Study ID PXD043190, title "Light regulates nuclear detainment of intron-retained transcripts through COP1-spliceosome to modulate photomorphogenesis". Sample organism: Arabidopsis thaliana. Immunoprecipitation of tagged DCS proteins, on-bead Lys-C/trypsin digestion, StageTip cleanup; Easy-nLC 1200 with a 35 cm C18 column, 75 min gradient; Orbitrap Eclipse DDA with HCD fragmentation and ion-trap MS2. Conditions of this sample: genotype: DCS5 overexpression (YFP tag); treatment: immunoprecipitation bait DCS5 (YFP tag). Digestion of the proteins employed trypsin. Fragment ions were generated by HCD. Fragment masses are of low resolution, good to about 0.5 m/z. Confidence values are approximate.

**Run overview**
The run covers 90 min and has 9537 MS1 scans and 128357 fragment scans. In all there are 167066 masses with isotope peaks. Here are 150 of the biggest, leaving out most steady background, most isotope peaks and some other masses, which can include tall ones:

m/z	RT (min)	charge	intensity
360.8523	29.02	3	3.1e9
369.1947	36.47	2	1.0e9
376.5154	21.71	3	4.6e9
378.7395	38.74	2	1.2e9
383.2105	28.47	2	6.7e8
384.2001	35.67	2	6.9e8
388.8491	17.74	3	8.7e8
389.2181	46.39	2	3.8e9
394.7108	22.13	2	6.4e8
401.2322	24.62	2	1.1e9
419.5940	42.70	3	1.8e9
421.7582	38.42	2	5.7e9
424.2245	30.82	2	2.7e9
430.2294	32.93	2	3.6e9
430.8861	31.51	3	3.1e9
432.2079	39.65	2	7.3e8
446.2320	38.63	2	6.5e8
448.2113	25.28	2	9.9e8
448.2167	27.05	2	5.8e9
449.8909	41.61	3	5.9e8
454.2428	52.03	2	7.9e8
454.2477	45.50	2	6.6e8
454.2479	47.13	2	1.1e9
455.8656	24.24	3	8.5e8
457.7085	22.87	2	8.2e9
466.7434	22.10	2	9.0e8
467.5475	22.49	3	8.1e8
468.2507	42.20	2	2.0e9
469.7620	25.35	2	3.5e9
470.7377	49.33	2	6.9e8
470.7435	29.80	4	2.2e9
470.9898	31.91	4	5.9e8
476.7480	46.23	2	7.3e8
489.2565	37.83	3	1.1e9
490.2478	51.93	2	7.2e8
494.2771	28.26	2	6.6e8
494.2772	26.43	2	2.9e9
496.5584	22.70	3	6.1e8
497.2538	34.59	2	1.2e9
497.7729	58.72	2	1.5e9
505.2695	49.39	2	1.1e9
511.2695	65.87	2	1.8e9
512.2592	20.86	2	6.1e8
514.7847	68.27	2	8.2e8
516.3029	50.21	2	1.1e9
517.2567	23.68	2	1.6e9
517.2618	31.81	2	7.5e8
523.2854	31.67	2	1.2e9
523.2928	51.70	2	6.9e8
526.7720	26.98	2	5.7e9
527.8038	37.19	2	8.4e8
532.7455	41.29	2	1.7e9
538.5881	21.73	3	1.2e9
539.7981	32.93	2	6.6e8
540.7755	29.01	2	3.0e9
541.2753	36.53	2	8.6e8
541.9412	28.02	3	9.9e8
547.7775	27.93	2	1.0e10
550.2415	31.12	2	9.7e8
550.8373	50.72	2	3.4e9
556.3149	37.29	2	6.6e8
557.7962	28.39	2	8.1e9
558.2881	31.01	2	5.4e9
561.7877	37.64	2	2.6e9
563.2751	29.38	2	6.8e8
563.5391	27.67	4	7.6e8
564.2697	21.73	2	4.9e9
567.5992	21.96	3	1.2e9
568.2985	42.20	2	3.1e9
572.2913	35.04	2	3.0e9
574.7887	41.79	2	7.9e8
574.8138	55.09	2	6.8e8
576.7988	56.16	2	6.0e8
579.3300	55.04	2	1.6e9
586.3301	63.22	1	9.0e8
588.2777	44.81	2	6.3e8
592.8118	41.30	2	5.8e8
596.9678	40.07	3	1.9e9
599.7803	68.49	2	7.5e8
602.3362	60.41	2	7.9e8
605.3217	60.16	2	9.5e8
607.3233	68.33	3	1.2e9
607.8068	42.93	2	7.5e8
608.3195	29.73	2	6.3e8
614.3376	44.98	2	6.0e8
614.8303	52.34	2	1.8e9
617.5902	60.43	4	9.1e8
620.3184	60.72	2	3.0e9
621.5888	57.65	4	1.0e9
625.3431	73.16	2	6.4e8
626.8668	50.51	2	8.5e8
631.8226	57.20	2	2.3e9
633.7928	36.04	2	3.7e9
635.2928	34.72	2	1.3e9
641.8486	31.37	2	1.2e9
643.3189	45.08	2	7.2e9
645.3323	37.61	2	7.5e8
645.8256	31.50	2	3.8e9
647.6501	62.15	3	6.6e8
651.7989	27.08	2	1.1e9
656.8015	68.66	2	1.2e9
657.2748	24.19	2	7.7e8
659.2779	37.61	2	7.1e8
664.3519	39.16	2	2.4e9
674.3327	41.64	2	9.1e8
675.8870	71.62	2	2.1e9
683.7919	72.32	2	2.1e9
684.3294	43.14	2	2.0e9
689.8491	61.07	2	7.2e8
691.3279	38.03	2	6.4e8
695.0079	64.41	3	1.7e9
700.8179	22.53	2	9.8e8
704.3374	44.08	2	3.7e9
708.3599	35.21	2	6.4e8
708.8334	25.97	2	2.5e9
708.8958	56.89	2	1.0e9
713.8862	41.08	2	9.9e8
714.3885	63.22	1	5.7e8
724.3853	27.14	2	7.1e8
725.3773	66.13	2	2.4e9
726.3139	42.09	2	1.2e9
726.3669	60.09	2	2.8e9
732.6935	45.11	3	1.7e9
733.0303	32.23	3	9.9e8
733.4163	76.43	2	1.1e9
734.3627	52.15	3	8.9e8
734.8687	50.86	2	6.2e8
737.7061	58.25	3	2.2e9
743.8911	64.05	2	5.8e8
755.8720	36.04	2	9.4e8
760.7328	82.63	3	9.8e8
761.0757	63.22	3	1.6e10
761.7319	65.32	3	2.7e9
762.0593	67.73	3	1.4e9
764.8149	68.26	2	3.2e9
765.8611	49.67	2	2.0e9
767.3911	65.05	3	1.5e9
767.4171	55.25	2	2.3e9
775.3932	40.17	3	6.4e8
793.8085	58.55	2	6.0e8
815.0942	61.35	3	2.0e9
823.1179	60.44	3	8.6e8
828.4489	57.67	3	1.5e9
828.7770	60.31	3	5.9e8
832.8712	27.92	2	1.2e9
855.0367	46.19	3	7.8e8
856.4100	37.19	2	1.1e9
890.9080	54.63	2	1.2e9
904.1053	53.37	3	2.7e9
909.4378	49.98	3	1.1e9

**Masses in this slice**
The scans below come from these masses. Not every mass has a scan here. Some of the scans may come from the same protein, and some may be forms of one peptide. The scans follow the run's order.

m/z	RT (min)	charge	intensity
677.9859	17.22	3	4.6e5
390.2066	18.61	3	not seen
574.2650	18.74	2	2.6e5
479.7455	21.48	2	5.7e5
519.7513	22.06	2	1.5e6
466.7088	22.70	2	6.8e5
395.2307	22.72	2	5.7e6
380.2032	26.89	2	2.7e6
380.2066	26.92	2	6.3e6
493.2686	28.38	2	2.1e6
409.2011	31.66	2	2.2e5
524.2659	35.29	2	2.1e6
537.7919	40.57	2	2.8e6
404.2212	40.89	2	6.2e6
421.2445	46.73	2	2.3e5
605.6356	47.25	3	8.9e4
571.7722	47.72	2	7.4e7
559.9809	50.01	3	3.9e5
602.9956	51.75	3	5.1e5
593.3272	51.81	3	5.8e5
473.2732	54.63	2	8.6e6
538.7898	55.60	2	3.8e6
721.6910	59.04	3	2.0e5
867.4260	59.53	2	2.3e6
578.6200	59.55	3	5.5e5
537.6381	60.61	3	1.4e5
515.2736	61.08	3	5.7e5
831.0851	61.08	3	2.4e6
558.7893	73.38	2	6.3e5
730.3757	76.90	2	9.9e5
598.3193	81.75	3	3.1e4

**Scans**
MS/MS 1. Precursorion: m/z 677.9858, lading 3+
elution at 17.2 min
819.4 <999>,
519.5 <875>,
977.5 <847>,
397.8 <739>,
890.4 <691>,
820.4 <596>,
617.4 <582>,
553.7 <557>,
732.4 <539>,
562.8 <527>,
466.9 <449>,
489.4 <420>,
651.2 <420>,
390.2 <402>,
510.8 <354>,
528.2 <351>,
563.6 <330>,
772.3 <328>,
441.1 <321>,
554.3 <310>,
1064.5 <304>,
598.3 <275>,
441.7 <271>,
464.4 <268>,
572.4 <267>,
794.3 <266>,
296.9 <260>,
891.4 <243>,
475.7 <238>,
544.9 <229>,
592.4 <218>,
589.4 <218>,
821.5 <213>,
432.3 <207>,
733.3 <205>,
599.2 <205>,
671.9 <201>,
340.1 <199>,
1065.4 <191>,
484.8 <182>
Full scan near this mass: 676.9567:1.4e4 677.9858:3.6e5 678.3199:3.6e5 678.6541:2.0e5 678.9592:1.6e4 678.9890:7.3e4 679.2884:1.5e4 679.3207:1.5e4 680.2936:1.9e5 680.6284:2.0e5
Marked peaks: b5++ 296.9; b6++ 340.1; y3 390.2; b7++ 397.8; b8++ 441.7; b4 464.4; b9-H2O++ 475.7; b9++ 484.8; y4 489.4; b10-H2O++ 519.5; b10++ 528.2; b5 592.4; b12-H2O++ 598.3; y5 617.4; b13++ 651.2; precursor-H2O+++ 671.9; y6 732.4; y6 isotope 733.3; b15++ 772.3; b7 794.3; y7 819.4; y7 isotope 820.4; y8 890.4; y8 isotope 891.4; y9 977.5; y10 1064.5; y10 isotope 1065.4
Likeliest peptide: LRGHQSDSSSSASDQVQSR
Confidence: almost certain, 99%
From: 1,4-alpha-glucan-branching enzyme 2-1, chloroplastic/amyloplastic (SBE2.1, O23647)

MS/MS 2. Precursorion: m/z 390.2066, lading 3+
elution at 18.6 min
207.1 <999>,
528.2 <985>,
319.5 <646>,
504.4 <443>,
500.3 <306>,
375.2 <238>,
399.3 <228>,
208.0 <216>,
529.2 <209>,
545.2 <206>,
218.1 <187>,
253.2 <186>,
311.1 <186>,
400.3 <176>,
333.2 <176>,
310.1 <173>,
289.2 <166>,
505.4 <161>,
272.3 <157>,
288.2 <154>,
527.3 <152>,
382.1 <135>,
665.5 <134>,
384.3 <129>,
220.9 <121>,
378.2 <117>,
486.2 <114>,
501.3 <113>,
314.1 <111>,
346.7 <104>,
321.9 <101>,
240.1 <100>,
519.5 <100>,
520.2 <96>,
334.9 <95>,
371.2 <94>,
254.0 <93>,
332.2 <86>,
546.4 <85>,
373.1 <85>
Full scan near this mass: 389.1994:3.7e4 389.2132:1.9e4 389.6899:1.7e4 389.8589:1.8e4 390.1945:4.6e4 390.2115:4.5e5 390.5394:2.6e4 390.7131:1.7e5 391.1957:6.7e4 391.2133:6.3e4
Marked peaks: y2 288.2; b5++ 333.2; a3 371.2; y3 375.2; b3 399.3; y4 504.4; y4 isotope 505.4; y8++ or b4 528.2; b5 665.5
Likeliest peptide: IREEHESLR
Confidence: almost certain, 98%
From: Protein CROWDED NUCLEI 3 (CRWN3, Q9CA42)

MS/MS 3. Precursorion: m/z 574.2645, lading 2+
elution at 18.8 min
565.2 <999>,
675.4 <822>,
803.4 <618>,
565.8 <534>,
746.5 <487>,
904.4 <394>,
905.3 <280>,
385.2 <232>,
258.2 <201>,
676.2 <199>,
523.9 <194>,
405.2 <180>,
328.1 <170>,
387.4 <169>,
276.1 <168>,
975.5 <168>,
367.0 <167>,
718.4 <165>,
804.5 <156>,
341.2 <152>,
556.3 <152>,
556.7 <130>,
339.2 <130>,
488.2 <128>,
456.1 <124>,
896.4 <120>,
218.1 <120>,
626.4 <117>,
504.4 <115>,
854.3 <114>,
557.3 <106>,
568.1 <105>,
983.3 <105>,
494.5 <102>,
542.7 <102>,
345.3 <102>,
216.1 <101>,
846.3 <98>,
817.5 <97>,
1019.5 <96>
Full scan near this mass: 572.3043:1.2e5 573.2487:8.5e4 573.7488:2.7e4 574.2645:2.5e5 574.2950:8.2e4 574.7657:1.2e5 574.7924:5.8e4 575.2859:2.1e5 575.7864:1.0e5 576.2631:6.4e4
Marked peaks: a2 216.1; y2-H2O 258.2; y2 276.1; b3-NH3 328.1; b3 345.3; b4-NH3 385.2; y3 405.2; b5-NH3 456.1; y4 504.4; precursor-H2O++ 565.2; y6 675.4; y6 isotope 676.2; y7 746.5; y8 803.4; y8 isotope 804.5; b9-H2O 854.3; y9 904.4; y9 isotope 905.3; b10-H2O 983.3; y10 1019.5
Likeliest peptide: QDTGAGNVEEK
Confidence: almost certain, 99%
From: Large ribosomal subunit protein bL12 C-terminal domain-containing protein (At3g06040, A0A384L0Y5)

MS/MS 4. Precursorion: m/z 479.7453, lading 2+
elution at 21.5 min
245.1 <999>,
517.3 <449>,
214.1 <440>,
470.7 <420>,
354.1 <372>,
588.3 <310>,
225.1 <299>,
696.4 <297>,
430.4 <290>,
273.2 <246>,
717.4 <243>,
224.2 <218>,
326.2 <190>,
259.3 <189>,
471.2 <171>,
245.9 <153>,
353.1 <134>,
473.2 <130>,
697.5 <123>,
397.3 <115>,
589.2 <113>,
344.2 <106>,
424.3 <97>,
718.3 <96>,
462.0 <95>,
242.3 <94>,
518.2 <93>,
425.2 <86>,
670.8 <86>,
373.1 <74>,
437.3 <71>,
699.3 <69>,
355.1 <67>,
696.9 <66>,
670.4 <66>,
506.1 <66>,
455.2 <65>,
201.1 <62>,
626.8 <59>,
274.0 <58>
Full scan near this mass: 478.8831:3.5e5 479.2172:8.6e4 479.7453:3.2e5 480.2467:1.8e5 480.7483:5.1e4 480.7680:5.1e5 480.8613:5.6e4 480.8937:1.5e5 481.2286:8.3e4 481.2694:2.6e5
Marked peaks: a2 214.1; b2-H2O 224.2; b2-NH3 225.1; b2 242.3; y2 245.1; y5++ 259.3; b3-H2O 353.1; b3-NH3 354.1; b3-NH3 isotope 355.1; y3 373.1; b4-H2O 424.3; y4 430.4; precursor-H2O++ 470.7; y5 517.3; y5 isotope 518.2; y6 588.3; y6 isotope 589.2; b7-H2O 696.4; y7-H2O 699.3; y7 717.4; y7 isotope 718.3
Likeliest peptide: QLEASGKPE
Confidence: almost certain, 99%
From: Oxygen-evolving enhancer protein 1-2, chloroplastic (PSBO2, Q9S841)

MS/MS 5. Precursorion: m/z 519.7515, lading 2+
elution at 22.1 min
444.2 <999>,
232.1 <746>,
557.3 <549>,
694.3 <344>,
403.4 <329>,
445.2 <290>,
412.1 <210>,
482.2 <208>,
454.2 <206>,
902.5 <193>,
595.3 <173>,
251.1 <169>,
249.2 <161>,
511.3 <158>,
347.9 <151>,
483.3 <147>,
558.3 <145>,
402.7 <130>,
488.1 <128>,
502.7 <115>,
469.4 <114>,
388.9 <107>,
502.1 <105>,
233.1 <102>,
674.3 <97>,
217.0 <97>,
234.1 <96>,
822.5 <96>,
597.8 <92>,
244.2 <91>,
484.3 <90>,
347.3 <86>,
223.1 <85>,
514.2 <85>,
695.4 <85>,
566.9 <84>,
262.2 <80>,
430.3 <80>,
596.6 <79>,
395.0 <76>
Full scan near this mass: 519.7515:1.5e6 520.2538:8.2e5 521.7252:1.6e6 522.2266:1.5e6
Marked peaks: b2 217.0; y2 232.1; y3 347.3; y6++ 347.9; y4 444.2; y4 isotope 445.2; a4 454.2; y8++ 469.4; b4 482.2; y5 557.3; y5 isotope 558.3; b5 595.3; b6-H2O 674.3; y6 694.3; y6 isotope 695.4; y7 822.5
Likeliest peptide: TDQHLPDGR
Confidence: almost certain, 99%
From: 1,4-alpha-glucan-branching enzyme 2-1, chloroplastic/amyloplastic (SBE2.1, O23647)

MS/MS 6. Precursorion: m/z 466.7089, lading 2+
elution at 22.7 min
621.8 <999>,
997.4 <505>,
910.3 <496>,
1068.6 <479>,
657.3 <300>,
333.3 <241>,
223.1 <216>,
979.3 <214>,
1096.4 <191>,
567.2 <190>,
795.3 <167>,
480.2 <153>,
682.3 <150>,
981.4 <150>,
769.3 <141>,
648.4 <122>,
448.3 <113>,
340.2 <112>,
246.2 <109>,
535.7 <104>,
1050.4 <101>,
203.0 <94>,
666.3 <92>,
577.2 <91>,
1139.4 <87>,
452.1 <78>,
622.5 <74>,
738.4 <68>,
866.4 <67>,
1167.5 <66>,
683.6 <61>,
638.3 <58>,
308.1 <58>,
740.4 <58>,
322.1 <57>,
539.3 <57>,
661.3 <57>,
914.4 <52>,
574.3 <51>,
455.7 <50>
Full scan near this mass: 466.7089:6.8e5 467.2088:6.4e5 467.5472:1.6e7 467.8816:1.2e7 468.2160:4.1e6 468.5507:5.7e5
Marked peaks: y2 203.0; a2 223.1; b3 308.1; y3-H2O 322.1; y3 340.2; y7 682.3; y8 769.3
Likeliest peptide: YSGDAVHPS
Confidence: more likely than not, 80%
From: Regulator of nonsense transcripts 1 homolog (UPF1, Q9FJR0), if the peptide is right

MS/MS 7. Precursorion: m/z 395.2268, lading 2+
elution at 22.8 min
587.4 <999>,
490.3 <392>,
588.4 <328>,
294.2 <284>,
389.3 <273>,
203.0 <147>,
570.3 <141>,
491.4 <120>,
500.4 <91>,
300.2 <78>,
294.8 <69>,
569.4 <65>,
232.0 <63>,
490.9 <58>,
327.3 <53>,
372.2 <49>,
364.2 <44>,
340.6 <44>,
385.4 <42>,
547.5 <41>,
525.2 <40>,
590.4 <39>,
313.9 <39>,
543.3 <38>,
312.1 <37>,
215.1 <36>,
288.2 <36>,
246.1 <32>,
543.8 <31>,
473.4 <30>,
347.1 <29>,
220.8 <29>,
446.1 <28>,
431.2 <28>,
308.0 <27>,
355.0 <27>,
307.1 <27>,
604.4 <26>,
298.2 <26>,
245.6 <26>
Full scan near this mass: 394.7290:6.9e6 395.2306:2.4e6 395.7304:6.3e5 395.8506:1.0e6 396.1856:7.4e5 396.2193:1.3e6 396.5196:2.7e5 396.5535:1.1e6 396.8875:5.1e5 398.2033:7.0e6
Marked peaks: b2 203.0; y2 288.2; y5++ 294.2; b3 300.2; y3 389.3; y4 490.3; y5-H2O 569.4; y5-NH3 570.3; y5 587.4; y5 isotope 588.4
Likeliest peptide: TTPTTIR
Confidence: almost certain, 98%
From: hypothetical protein (AT9943_LOCUS14375, A0A7G2EX61)

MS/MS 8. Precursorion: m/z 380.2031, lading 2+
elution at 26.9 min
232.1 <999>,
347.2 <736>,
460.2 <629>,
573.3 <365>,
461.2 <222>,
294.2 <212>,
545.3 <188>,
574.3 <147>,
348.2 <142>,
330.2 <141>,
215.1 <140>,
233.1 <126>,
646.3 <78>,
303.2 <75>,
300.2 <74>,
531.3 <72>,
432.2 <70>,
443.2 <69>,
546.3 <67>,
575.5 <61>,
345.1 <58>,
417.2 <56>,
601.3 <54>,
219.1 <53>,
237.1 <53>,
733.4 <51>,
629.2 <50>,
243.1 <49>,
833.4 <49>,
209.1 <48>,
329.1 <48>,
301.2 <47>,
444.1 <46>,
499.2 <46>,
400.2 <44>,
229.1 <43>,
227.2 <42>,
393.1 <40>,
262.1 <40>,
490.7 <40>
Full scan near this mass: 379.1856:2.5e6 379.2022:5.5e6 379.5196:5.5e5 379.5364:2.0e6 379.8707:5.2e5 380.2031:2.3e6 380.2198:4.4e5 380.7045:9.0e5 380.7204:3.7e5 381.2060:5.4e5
Marked peaks: y2-NH3 215.1; b2 229.1; y2 232.1; b3 300.2; y3-H2O 329.1; y3-NH3 330.2; y3 347.2; y4-NH3 443.2; y4 460.2; y4 isotope 461.2; y5 531.3; y6-NH3 629.2; y6 646.3
Likeliest peptide: IDAIDGR
Confidence: almost certain, 99%
From: Uncharacterized protein At2g06220 (At2g06220, Q9SJS4)

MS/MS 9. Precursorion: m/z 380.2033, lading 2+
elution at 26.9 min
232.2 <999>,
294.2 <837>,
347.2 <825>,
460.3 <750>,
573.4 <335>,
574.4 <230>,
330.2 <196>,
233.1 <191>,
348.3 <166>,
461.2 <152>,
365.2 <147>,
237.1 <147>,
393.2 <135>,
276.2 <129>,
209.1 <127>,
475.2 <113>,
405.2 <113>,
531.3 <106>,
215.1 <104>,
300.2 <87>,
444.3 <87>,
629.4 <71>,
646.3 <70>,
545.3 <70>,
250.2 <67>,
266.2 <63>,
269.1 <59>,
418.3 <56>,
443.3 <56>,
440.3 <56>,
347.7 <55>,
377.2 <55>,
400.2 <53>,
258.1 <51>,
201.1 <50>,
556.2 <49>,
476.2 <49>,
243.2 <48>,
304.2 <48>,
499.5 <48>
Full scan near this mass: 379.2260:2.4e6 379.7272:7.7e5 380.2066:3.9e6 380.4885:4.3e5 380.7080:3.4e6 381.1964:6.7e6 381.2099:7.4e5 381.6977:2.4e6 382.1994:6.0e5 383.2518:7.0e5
The same precursor as scan 8 and at about the same time. Shared peaks include scan 8's b3, y2, y3, y4, y5 and y6.
Marked peaks: a2 201.1; y2-NH3 215.1; y2 232.2; y5++ 266.2; b3 300.2; y3-NH3 330.2; y3 347.2; y4-NH3 443.3; y4 460.3; y4 isotope 461.2; y5 531.3; y6 646.3
Likeliest peptide: IDAIDGR
Confidence: almost certain, 98%
From: Uncharacterized protein At2g06220 (At2g06220, Q9SJS4)

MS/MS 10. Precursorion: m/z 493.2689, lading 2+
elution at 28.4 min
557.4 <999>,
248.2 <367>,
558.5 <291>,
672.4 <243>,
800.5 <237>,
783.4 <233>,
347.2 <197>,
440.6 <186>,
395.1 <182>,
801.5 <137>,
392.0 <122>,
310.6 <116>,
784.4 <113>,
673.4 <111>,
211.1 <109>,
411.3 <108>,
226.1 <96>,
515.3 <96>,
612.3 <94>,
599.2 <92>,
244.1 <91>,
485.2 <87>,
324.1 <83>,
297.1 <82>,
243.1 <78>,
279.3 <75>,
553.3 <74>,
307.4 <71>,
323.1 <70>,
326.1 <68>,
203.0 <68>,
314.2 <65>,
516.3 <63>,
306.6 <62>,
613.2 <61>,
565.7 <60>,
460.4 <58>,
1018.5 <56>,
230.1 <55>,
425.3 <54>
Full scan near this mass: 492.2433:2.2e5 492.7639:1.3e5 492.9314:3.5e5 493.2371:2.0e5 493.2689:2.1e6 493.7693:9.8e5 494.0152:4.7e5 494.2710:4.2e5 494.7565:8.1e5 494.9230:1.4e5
Marked peaks: y2-H2O 230.1; y2 248.2; y5++ 279.3; b3-NH3 297.1; b3 314.2; y3 347.2; b4-H2O 411.3; y4 460.4; precursor-NH3++ 485.2; y5 557.4; y5 isotope 558.5; y6 672.4; y6 isotope 673.4; y7-NH3 783.4; y7-NH3 isotope 784.4; y7 800.5; y7 isotope 801.5
Likeliest peptide: ANQDPLVTK
Confidence: almost certain, 99%
From: Superoxide dismutase [Mn] 1, mitochondrial (MSD1, O81235) (or a close relative)

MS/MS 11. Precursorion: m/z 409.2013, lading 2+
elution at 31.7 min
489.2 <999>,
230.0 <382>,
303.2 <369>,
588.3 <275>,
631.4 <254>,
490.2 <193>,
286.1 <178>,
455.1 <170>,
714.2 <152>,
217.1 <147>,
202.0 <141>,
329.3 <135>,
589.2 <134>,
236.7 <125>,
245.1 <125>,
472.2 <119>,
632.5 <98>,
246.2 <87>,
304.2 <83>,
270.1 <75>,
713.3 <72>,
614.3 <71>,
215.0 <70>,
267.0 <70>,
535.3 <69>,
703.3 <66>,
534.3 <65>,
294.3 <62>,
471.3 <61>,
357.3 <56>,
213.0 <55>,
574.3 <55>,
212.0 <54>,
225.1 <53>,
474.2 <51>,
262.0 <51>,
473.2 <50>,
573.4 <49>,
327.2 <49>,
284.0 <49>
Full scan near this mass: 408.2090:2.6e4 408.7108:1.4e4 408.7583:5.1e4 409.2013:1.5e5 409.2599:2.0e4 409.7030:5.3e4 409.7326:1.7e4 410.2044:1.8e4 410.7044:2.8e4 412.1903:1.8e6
Marked peaks: a2 202.0; b2-H2O 212.0; b2-NH3 213.0; b2 230.0; y4++ 245.1; y2 246.2; y3-NH3 286.1; y3 303.2; b3 329.3; y4-H2O 471.3; y4-NH3 472.2; y4-NH3 isotope 473.2; y4 489.2; y4 isotope 490.2; y5 588.3; y5 isotope 589.2; y6 703.3
Likeliest peptide: NDVWGAR
Confidence: almost certain, 99%
From: Haloacid dehalogenase-like hydrolase (HAD) superfamily protein (At2g41250, Q9ZVB6)

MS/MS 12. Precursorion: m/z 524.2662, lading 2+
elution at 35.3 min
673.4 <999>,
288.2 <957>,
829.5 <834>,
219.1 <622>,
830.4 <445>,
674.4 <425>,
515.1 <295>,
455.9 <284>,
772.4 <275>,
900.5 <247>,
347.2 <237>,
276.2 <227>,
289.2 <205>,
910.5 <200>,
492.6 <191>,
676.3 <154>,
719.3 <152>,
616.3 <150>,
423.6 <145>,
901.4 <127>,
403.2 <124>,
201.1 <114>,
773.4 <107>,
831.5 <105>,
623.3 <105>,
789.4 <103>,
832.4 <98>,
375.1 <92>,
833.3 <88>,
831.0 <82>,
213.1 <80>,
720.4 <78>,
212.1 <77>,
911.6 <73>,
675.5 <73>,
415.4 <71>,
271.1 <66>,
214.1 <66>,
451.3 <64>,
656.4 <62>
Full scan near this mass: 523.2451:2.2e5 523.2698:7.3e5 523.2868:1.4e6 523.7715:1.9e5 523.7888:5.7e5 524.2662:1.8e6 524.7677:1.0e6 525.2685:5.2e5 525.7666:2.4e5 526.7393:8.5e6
Marked peaks: b2-H2O 201.1; b2 219.1; y2-NH3 271.1; b3 276.2; y2 288.2; a4 347.2; b4 375.1; y3 403.2; y8++ 415.4; precursor-H2O++ 515.1; y5 616.3; y6-NH3 656.4; y6 673.4; y6 isotope 674.4; y7 772.4; y7 isotope 773.4; y8 829.5; y8 isotope 830.4; y9 900.5; y9 isotope 901.4
Likeliest peptide: M[+15.9949]AGVGNVDIR
Confidence: almost certain, 99%
From: V-type proton ATPase subunit F (VHA-F, Q9ZQX4)

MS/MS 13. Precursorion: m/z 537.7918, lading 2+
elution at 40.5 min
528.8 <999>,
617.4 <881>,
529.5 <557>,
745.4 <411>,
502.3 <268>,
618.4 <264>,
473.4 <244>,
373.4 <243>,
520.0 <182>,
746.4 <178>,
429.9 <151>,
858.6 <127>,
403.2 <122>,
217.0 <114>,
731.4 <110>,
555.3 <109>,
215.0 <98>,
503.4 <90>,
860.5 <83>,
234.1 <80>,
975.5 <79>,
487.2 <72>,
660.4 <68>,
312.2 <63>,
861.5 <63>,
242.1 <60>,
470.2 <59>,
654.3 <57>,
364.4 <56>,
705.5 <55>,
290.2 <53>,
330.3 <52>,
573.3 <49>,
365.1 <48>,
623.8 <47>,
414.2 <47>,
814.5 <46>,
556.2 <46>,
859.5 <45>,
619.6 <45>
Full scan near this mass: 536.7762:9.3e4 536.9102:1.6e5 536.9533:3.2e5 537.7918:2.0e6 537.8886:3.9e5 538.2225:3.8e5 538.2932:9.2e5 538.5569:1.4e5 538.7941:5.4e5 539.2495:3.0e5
Marked peaks: b2 217.0; y2 290.2; b3-H2O 312.2; b3 330.3; y6++ 373.4; y3 403.2; y7++ 429.9; y8++ 473.4; y4 502.3; y4 isotope 503.4; precursor-H2O++ 528.8; b5-H2O 555.3; b5 573.3; y5 617.4; y5 isotope 618.4; b6-H2O 654.3; y6 745.4; y6 isotope 746.4; y7 858.6; y7 isotope 859.5
Likeliest peptide: ESLKDVIDR
Confidence: almost certain, 99%
From: Alpha-dioxygenase 1 (DOX1, Q9SGH6)

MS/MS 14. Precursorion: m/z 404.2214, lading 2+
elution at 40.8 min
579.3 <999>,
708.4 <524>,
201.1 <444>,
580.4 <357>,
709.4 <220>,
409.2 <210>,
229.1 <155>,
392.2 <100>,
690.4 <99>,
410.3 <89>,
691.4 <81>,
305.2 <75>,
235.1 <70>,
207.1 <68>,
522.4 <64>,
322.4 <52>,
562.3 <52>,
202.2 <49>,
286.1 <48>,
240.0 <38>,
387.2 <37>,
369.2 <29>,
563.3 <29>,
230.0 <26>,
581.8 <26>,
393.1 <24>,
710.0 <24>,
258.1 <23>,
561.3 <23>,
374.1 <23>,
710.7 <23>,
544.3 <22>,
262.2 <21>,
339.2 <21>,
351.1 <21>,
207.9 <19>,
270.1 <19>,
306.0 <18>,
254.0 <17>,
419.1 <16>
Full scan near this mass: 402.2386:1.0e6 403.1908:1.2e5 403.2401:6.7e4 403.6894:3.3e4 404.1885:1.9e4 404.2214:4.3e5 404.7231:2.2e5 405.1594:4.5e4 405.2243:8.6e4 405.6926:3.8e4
Marked peaks: a2 201.1; b2 229.1; a3 258.1; b3 286.1; y2-NH3 305.2; y3-NH3 392.2; y3-NH3 isotope 393.1; y3 409.2; y4 522.4; y5-H2O 561.3; y5-NH3 562.3; y5 579.3; y5 isotope 580.4; y6-H2O 690.4; y6 708.4; y6 isotope 709.4
Likeliest peptide: VEGISFR
Confidence: almost certain, 99%
From: Protein TIC 22, chloroplastic (TIC22, Q9SZB2)

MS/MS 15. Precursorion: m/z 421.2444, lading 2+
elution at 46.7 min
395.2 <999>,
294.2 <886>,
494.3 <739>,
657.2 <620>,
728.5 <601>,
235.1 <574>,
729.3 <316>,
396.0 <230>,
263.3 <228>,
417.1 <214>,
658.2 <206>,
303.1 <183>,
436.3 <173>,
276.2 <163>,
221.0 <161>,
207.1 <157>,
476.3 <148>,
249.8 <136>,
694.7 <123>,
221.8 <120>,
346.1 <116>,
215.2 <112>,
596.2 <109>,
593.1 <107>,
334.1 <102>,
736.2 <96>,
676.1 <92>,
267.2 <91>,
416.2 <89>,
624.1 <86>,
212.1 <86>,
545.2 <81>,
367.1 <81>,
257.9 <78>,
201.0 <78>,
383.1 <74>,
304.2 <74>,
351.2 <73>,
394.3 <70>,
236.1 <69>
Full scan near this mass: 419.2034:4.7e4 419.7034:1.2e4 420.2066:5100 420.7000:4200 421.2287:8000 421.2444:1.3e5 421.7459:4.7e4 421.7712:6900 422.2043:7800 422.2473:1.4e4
Marked peaks: y2-H2O 276.2; y2 294.2; y3 395.2; y3 isotope 396.0; y4-H2O 476.3; y4 494.3; y5 657.2; y5 isotope 658.2; y6 728.5; y6 isotope 729.3
Likeliest peptide: LAYVTFK
Confidence: almost certain, 99%
From: Uncharacterized protein AT4g17720 (dl4895c, O23612)

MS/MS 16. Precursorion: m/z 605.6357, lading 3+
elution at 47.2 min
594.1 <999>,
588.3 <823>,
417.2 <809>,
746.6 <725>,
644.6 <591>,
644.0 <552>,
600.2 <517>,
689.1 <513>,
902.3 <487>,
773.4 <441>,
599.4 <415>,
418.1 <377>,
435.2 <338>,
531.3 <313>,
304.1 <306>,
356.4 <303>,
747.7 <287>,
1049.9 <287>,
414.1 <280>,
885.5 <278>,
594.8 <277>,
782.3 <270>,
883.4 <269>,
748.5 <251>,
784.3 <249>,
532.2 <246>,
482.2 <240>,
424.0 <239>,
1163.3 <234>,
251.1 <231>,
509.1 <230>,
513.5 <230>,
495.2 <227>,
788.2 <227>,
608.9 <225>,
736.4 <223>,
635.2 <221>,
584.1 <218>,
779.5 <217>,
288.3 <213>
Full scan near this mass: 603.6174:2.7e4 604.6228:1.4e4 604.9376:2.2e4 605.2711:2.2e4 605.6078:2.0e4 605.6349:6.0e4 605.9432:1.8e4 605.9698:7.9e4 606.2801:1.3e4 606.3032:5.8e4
Marked peaks: b4++ 251.1; y2 304.1; y3 417.2; b4-H2O 482.2; y5 644.6; y6 773.4; y12++ 779.5; y7-NH3 or a7 885.5; y7 902.3
Likeliest peptide: EKELHEFEENLIER
Confidence: almost certain, 99%
From: Protein CROWDED NUCLEI 3 (CRWN3, Q9CA42)

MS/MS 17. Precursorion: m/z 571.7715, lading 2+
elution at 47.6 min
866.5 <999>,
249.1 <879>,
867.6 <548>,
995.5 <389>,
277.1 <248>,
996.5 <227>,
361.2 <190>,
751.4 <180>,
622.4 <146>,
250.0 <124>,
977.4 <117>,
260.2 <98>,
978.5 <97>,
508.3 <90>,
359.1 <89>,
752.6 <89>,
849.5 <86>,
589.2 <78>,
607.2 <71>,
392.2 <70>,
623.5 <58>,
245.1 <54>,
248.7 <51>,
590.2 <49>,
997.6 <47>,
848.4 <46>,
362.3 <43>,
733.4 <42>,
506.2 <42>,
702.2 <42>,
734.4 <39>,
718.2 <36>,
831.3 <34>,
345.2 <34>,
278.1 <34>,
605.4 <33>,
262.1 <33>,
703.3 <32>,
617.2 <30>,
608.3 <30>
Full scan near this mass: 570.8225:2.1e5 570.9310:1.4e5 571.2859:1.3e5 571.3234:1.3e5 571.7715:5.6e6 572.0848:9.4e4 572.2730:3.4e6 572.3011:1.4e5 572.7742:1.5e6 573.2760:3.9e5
Marked peaks: a2 249.1; y2 260.2; b2 277.1; y3 361.2; y3 isotope 362.3; b3 392.2; y4 508.3; y5-NH3 605.4; a5 607.2; b5-H2O 617.2; y5 622.4; y5 isotope 623.5; y6-H2O 733.4; y6 751.4; y7-H2O 848.4; y7-NH3 849.5; y7 866.5; y7 isotope 867.6; y8-H2O 977.4; y8 995.5; b8 996.5; b8 isotope 997.6
Likeliest peptide: FEDENFTLK
Confidence: almost certain, 99%
From: Peptidyl-prolyl cis-trans isomerase CYP20-3, chloroplastic (CYP20-3, P34791)

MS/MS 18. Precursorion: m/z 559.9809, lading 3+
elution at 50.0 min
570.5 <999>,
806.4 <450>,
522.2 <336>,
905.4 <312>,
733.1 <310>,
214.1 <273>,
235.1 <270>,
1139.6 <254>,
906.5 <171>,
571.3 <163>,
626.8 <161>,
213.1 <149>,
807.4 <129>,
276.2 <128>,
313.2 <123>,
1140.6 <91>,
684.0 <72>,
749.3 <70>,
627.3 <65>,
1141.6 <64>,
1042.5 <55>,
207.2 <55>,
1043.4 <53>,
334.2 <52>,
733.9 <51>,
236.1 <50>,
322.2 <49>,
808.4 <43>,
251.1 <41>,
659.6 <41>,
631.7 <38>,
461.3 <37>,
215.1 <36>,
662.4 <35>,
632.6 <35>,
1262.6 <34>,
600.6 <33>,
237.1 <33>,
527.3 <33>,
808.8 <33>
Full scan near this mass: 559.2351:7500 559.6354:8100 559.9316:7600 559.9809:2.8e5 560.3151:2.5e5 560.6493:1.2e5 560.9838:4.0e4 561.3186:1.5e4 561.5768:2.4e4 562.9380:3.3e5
Marked peaks: b2 214.1; y2 276.2; b3 313.2; y10++ or y15+++ 522.2; y11++ 570.5; y12++ 626.8; y6 662.4; y14++ 733.1; y7 749.3; y8 806.4; y8 isotope 807.4; y9 905.4; y9 isotope 906.5; y10 1042.5; y11 1139.6; y11 isotope 1140.6
Likeliest peptide: NVVLLPHVGSGTVETR
Confidence: almost certain, 99%
From: Glyoxylate/hydroxypyruvate reductase A HPR2 (HPR2, Q9CA90)

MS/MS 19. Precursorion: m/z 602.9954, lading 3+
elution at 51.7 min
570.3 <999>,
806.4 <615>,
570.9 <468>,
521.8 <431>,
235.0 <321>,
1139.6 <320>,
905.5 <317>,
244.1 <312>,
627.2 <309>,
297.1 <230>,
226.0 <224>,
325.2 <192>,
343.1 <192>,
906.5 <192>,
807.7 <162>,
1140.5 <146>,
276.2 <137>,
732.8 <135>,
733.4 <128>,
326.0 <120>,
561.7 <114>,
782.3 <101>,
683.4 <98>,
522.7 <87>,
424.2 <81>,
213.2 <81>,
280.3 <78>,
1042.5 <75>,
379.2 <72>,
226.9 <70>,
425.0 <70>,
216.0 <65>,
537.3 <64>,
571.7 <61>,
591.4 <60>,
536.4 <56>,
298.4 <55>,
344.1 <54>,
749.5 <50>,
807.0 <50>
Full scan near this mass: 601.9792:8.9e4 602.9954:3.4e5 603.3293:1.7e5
Compared with scan 18, the neutral mass is about 129.04 Da heavier. Shared peaks include that scan's y7, y8, y9, y10, y11, y11++, y12++ and y14++. Shifted by that mass: that scan's b2 to 343.1 (b3 here).
Marked peaks: a2 216.0; b2-H2O 226.0; b2 244.1; y2 276.2; b3-H2O 325.2; b3 343.1; b4-H2O 424.2; y10++ 521.8; b5-H2O 537.3; y11++ 570.3; y12++ 627.2; y13++ 683.4; y14++ 732.8; y7 749.5; y15++ 782.3; y8 806.4; y9 905.5; y9 isotope 906.5; y10 1042.5; y11 1139.6; y11 isotope 1140.5
Likeliest peptide: ENVVLLPHVGSGTVETR
Confidence: almost certain, 99%
From: Glyoxylate/hydroxypyruvate reductase A HPR2 (HPR2, Q9CA90)

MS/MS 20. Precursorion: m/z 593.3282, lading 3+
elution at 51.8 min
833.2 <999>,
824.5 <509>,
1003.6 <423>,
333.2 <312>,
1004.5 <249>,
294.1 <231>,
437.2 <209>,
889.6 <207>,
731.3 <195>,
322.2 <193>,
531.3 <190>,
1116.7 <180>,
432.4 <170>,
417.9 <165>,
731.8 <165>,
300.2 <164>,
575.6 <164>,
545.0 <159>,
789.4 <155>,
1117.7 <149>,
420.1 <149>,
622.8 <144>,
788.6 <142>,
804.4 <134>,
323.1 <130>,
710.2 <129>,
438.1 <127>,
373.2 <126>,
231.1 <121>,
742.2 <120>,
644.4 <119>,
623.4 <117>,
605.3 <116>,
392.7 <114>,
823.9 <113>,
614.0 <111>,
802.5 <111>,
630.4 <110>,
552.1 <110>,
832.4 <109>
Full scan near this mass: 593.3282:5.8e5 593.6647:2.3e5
Marked peaks: b3-H2O 300.2; y3 333.2; y4 432.4; y12-H2O++ 614.0; y12++ 622.8; y6 630.4; b6-H2O 644.4; y14++ 731.3; y8 788.6; y15++ 804.4; y16++ 833.2; y9 or b8 889.6; y10 1003.6; y10 isotope 1004.5; y11 1116.7; y11 isotope 1117.7
Likeliest peptide: IGFTDKINTGTVVVGEK
Confidence: almost certain, 99%
From: Uncharacterized protein AT4g17720 (dl4895c, O23612)

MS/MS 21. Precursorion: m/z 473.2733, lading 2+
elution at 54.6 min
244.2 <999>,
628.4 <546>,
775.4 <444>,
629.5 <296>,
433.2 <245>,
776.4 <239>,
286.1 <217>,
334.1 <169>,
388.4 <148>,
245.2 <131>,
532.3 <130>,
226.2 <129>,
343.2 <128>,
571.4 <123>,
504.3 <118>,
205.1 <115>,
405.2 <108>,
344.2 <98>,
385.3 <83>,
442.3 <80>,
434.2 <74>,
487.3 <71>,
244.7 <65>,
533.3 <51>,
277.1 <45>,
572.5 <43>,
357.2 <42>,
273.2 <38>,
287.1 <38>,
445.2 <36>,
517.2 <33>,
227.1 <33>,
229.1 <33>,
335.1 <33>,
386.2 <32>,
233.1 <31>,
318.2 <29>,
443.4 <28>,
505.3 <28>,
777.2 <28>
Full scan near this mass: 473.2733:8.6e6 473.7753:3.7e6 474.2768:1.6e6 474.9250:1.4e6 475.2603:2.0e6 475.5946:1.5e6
Marked peaks: y2-H2O 226.2; y2 244.2; y5++ 286.1; b3 318.2; y3 343.2; b4-H2O 357.2; y7++ 388.4; y4 442.3; y4 isotope 443.4; b5 504.3; b5 isotope 505.3; y5 571.4; y5 isotope 572.5; y6 628.4; y6 isotope 629.5; y7 775.4; y7 isotope 776.4
Likeliest peptide: GLFGEVVPK
Confidence: almost certain, 99%
From: Peptidyl-prolyl cis-trans isomerase CYP20-3, chloroplastic (CYP20-3, P34791)

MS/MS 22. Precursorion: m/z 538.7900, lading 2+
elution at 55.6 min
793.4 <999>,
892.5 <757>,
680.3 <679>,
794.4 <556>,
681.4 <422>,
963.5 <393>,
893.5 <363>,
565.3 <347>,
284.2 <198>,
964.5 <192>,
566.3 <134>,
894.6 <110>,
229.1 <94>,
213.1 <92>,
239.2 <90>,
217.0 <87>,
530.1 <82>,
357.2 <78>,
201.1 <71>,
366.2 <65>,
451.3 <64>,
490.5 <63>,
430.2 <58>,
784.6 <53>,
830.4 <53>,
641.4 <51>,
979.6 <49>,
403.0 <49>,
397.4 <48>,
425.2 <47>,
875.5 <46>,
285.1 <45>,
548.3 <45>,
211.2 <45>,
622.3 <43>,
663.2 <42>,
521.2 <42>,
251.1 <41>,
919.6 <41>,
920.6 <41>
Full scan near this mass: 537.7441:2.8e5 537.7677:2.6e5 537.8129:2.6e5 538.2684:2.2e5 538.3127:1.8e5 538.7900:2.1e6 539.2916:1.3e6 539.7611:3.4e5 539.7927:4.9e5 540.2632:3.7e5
Marked peaks: b3 284.2; y3 451.3; precursor-H2O++ 530.1; y4-NH3 548.3; y4 565.3; y4 isotope 566.3; y5 680.3; y6 793.4; y6 isotope 794.4; y7-NH3 875.5; y7 892.5; y7 isotope 893.5; y8 963.5; y8 isotope 964.5
Likeliest peptide: LAVLDNFER
Confidence: almost certain, 99%
From: GrpE protein homolog (EMB1241, Q9XQC7)

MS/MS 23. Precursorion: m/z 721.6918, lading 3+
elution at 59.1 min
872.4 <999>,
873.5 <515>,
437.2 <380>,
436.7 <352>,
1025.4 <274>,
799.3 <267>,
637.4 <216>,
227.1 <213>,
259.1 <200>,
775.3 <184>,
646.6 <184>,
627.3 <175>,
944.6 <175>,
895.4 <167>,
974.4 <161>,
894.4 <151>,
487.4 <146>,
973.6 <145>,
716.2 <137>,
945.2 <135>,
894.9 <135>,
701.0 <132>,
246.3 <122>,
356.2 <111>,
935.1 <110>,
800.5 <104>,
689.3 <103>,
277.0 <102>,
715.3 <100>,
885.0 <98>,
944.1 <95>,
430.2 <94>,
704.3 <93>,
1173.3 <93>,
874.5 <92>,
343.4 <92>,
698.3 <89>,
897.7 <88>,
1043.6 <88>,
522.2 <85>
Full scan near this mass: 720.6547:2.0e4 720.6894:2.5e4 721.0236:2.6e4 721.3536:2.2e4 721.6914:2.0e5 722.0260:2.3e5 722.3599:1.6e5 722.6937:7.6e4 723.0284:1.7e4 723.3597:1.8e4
Marked peaks: y2 246.3; b2-H2O or y5++ 259.1; b2 277.0; y4 430.2; y8++ 437.2; y9++ 487.4; b9++ 522.2; b11-H2O++ 637.4; y6 or b11++ 646.6; b6 704.3; y7 775.3; y8 872.4; y8 isotope 873.5; y17-H2O++ 935.1; y17++ 944.1; y9 973.6; b9 1043.6
Likeliest peptide: EM[+15.9949]VGDRLPEFTPEESALVK
Confidence: almost certain, 99%
From: Myrosinase 5 (TGG5, Q3ECS3)

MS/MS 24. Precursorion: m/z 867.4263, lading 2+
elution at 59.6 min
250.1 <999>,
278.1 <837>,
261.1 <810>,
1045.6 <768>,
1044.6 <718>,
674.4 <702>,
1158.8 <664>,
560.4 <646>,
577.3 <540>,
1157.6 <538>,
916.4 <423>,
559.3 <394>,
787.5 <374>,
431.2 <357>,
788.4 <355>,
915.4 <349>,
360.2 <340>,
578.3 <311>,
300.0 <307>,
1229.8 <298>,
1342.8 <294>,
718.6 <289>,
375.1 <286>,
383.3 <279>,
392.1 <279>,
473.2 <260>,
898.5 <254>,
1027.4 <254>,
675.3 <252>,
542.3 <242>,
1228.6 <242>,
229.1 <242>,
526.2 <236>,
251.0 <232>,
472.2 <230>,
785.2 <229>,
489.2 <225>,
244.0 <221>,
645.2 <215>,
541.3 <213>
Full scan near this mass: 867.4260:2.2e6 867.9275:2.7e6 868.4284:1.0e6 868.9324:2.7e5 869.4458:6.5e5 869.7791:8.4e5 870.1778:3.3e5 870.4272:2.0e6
Marked peaks: a2 250.1; y2 261.1; b2 278.1; y3 360.2; b3-NH3 375.1; b3 392.1; y4 431.2; b4-NH3 489.2; y5-H2O 541.3; y5-NH3 542.3; y5 559.3; b5 577.3; y6 674.4; y6 isotope 675.3; y7 787.5; y8-NH3 898.5; y8 915.4; y9-NH3 1027.4; y9 1044.6; y10 1157.6; y11 1228.6; y12 1342.8
Likeliest peptide: NYNNALEQLDQAVNK
Confidence: almost certain, 99%
From: Superoxide dismutase [Mn] 1, mitochondrial (MSD1, O81235)

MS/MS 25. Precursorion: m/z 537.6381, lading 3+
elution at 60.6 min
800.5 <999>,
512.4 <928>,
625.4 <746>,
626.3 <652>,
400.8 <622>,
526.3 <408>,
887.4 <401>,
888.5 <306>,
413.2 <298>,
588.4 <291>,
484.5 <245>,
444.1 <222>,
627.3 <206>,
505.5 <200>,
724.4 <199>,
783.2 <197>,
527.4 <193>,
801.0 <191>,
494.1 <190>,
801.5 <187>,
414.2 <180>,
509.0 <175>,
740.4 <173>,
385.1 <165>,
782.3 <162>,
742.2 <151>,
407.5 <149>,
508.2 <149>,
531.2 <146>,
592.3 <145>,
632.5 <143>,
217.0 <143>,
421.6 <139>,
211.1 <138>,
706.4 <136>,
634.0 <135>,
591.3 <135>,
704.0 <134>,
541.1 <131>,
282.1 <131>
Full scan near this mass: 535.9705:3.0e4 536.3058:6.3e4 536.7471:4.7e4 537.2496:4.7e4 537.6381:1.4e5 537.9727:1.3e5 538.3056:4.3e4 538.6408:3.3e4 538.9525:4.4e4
Marked peaks: b2 211.1; y7++ 400.8; y8++ 444.1; y9++ 494.1; b10++ 512.4; b5 526.3; b5 isotope 527.4; y5 588.4; b6 625.4; b7-H2O 706.4; b7 724.4; y7 800.5; y8 887.4
Likeliest peptide: IPVSEVVSPDNTLLK
Confidence: highly likely, 90%
From: CBS domain-containing protein CBSX6 (CBSX6, Q8GZA4)

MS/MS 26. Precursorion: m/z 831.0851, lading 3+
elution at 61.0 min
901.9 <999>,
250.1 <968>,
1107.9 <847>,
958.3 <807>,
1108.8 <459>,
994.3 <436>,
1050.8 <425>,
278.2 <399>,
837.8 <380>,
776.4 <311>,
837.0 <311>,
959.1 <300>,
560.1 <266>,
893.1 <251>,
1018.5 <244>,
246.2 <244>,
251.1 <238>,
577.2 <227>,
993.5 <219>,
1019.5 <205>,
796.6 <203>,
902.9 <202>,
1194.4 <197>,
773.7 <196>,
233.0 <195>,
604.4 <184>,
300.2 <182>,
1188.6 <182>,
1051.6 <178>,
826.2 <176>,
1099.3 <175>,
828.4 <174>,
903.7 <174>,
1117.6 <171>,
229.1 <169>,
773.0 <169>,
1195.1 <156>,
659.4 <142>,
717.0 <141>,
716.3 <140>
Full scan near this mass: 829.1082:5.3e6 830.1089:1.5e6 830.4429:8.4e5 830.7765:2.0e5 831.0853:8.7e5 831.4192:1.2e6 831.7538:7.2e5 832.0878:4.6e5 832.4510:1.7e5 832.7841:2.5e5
Against scan 24, the neutral mass is about 757.40 Da heavier. The peaks in common include scan 24's b2 and b5. Shifted by that mass: that scan's y2 to 1018.5 (y10 here), y3 to 1117.6 (y11 here), y4 to 1188.6 (y12 here).
Marked peaks: y2-NH3 229.1; y2 246.2; a2 250.1; b2 278.2; b5-NH3 560.1; b5 577.2; y6 604.4; y14++ 716.3; y15++ 773.0; y8 776.4; y16-NH3++ or y16-H2O++ 828.4; y16++ 837.0; y17++ 901.9; y18++ 958.3; y19++ 993.5; y10 1018.5; y20++ 1050.8; y21++ 1107.9; y11 1117.6; y12 1188.6
Likeliest peptide: NYNNALEQLDQAVNKGDASTVVK
Confidence: almost certain, 99%
From: Superoxide dismutase [Mn] 1, mitochondrial (MSD1, O81235)

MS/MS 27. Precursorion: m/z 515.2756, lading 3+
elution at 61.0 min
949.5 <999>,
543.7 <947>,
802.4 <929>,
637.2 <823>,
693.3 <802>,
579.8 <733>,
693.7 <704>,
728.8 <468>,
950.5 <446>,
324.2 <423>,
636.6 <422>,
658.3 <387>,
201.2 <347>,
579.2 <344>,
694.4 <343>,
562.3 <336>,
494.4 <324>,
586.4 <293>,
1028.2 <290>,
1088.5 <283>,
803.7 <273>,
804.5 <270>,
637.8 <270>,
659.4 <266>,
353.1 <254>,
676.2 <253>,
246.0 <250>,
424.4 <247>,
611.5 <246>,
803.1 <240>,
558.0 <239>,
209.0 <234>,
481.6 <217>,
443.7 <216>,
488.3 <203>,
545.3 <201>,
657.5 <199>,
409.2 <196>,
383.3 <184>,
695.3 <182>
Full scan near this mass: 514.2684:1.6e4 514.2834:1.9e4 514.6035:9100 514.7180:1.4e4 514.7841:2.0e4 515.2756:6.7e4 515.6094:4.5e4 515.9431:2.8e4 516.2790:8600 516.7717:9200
Marked peaks: y2 246.0; b9++ 443.7; y10++ 543.7; y5 545.3; y11++ 579.8; y12++ 637.2; y6 658.3; y13++ 693.3; y14++ 728.8; y8 802.4; y9 949.5; y9 isotope 950.5
Likeliest peptide: SAIDAHFGSLEGLVK
Confidence: almost certain, 99%
From: Superoxide dismutase [Mn] 1, mitochondrial (MSD1, O81235)

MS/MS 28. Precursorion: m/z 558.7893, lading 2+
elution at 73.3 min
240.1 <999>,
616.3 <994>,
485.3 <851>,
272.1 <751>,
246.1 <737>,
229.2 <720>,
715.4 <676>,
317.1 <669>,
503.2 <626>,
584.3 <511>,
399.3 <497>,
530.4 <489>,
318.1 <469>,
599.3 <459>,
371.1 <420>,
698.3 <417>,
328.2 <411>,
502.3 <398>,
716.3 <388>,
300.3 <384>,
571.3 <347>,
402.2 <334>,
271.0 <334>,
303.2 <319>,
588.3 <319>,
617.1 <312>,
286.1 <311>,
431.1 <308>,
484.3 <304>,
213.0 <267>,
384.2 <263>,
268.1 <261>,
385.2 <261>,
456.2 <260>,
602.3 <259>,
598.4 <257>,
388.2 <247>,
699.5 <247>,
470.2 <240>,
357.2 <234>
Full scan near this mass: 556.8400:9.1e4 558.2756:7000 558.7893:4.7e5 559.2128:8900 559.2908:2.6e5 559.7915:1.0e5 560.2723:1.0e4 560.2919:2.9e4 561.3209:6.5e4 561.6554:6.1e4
Marked peaks: y2 246.1; y3 303.2; b3 317.1; b4-NH3 371.1; y4-H2O 384.2; b4 388.2; y4 402.2; b5 503.2; b6-H2O 598.4; b6 616.3; b6 isotope 617.1; b7 715.4; b7 isotope 716.3
Likeliest peptide: NAMADLVVGNL
Confidence: almost certain, 99%
From: Glyoxylate/hydroxypyruvate reductase A HPR2 (HPR2, Q9CA90)

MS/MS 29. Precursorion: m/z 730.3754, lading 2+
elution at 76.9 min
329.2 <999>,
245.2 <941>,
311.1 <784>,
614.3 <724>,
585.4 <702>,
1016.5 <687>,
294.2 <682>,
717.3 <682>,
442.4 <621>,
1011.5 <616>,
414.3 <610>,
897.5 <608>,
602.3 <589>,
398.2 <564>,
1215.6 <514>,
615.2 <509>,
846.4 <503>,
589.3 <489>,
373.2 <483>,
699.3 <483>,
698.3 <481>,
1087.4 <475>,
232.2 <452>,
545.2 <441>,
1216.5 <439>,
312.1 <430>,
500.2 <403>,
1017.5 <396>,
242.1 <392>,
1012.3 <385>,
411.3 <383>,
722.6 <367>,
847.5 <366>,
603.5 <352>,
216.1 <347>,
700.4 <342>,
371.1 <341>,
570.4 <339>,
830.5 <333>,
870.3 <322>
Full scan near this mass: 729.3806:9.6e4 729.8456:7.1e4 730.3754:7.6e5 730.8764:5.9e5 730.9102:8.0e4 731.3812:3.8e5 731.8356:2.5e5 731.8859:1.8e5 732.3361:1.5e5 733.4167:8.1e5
Marked peaks: y2 245.2; b3-H2O 311.1; b3 329.2; a4 414.3; b4 442.4; b6 614.3; y8 846.4; b9 897.5; b10 1011.5; b10 isotope 1012.3; b12 1215.6; b12 isotope 1216.5
Likeliest peptide: LSQIGDPDANFGLL
Confidence: about even, 60%
From: Leucine carboxyl methyltransferase (Q9FMY9), if the peptide is right

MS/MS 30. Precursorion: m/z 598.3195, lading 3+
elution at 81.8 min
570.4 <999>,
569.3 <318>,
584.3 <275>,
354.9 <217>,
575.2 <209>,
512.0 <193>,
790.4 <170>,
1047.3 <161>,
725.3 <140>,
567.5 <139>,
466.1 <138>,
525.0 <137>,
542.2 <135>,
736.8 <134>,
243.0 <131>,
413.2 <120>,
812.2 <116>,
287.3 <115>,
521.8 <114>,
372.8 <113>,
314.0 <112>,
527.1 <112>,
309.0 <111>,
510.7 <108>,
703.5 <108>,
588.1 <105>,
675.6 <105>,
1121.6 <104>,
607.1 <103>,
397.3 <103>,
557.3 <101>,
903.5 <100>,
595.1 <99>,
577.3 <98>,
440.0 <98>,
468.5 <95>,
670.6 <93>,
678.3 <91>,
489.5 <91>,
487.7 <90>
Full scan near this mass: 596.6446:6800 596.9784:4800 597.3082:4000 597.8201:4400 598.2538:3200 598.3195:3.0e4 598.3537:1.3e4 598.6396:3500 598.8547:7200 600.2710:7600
Marked peaks: b10++ 521.8; b5 or b11++ 570.4; b13++ 678.3; b11-H2O 1121.6
Likeliest peptide: TVKQLEASGKPESFSGK
Confidence: more likely than not, 80%
From: Oxygen-evolving enhancer protein 1-2, chloroplastic (PSBO2, Q9S841), if the peptide is right

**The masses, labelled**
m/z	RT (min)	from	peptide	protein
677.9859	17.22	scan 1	LRGHQSDSSSSASDQVQSR	SBE2.1
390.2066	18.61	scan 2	IREEHESLR	CRWN3
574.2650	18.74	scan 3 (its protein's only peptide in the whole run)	QDTGAGNVEEK	Large ribosomal subunit protein bL12 C-terminal domain-containing protein (A0A384L0Y5) (rests on one peptide)
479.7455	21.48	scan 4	QLEASGKPE	PSBO2
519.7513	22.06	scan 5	TDQHLPDGR	SBE2.1
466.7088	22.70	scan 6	YSGDAVHPS (uncertain)	UPF1, if the peptide is right
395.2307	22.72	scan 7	TTPTTIR	hypothetical protein (A0A7G2EX61)
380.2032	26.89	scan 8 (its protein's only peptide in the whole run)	IDAIDGR	Uncharacterized protein At2g06220 (Q9SJS4) (rests on one peptide)
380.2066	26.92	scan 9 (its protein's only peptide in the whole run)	IDAIDGR	Uncharacterized protein At2g06220 (Q9SJS4) (rests on one peptide)
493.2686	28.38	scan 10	ANQDPLVTK	MSD1 (or a close relative)
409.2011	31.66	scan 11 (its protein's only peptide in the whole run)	NDVWGAR	Haloacid dehalogenase-like hydrolase (HAD) superfamily protein (Q9ZVB6) (rests on one peptide)
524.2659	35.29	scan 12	M[+15.9949]AGVGNVDIR	VHA-F
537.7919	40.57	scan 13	ESLKDVIDR	DOX1
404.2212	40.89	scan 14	VEGISFR	TIC22
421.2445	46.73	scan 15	LAYVTFK	Uncharacterized protein AT4g17720 (O23612)
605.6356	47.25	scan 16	EKELHEFEENLIER	CRWN3
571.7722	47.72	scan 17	FEDENFTLK	CYP20-3
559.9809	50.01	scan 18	NVVLLPHVGSGTVETR	HPR2
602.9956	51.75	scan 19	ENVVLLPHVGSGTVETR	HPR2
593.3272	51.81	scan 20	IGFTDKINTGTVVVGEK	Uncharacterized protein AT4g17720 (O23612)
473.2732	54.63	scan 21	GLFGEVVPK	CYP20-3
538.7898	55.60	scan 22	LAVLDNFER	GrpE protein homolog (Q9XQC7)
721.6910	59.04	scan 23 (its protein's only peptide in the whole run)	EM[+15.9949]VGDRLPEFTPEESALVK	TGG5 (rests on one peptide)
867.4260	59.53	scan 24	NYNNALEQLDQAVNK	MSD1
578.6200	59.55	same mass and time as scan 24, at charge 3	NYNNALEQLDQAVNK	MSD1
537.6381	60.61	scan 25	IPVSEVVSPDNTLLK	CBSX6
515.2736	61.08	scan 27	SAIDAHFGSLEGLVK	MSD1
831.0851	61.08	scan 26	NYNNALEQLDQAVNKGDASTVVK	MSD1
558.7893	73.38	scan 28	NAMADLVVGNL	HPR2
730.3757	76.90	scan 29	LSQIGDPDANFGLL (uncertain)	Leucine carboxyl methyltransferase (Q9FMY9), if the peptide is right
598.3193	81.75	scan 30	TVKQLEASGKPESFSGK (uncertain)	PSBO2, if the peptide is right

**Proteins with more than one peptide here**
- Scans 1 and 5: 2 peptides of 1,4-alpha-glucan-branching enzyme 2-1, chloroplastic/amyloplastic (SBE2.1, O23647). These scans cover residues 72-90 and 682-690 of its 858 residues.
- Scans 2 and 16: 2 peptides of Protein CROWDED NUCLEI 3 (CRWN3, Q9CA42). These scans cover residues 331-344 and 480-488 of its 1085 residues.
- Scans 10, 24, 26 and 27: 4 peptides of Superoxide dismutase [Mn] 1, mitochondrial (MSD1, O81235). These scans cover residues 66-88, 127-141 and 173-181 of its 231 residues. 1 of the peptides could also come from a close relative.
- Scans 15 and 20: 2 peptides of Uncharacterized protein AT4g17720 (dl4895c, O23612). These scans cover residues 52-58 and 162-178 of its 321 residues.
- Scans 17 and 21: 2 peptides of Peptidyl-prolyl cis-trans isomerase CYP20-3, chloroplastic (CYP20-3, P34791). These scans cover residues 114-122 and 174-182 of its 260 residues.
- Scans 18, 19 and 28: 3 peptides of Glyoxylate/hydroxypyruvate reductase A HPR2 (HPR2, Q9CA90). These scans cover residues 272-299 of its 313 residues.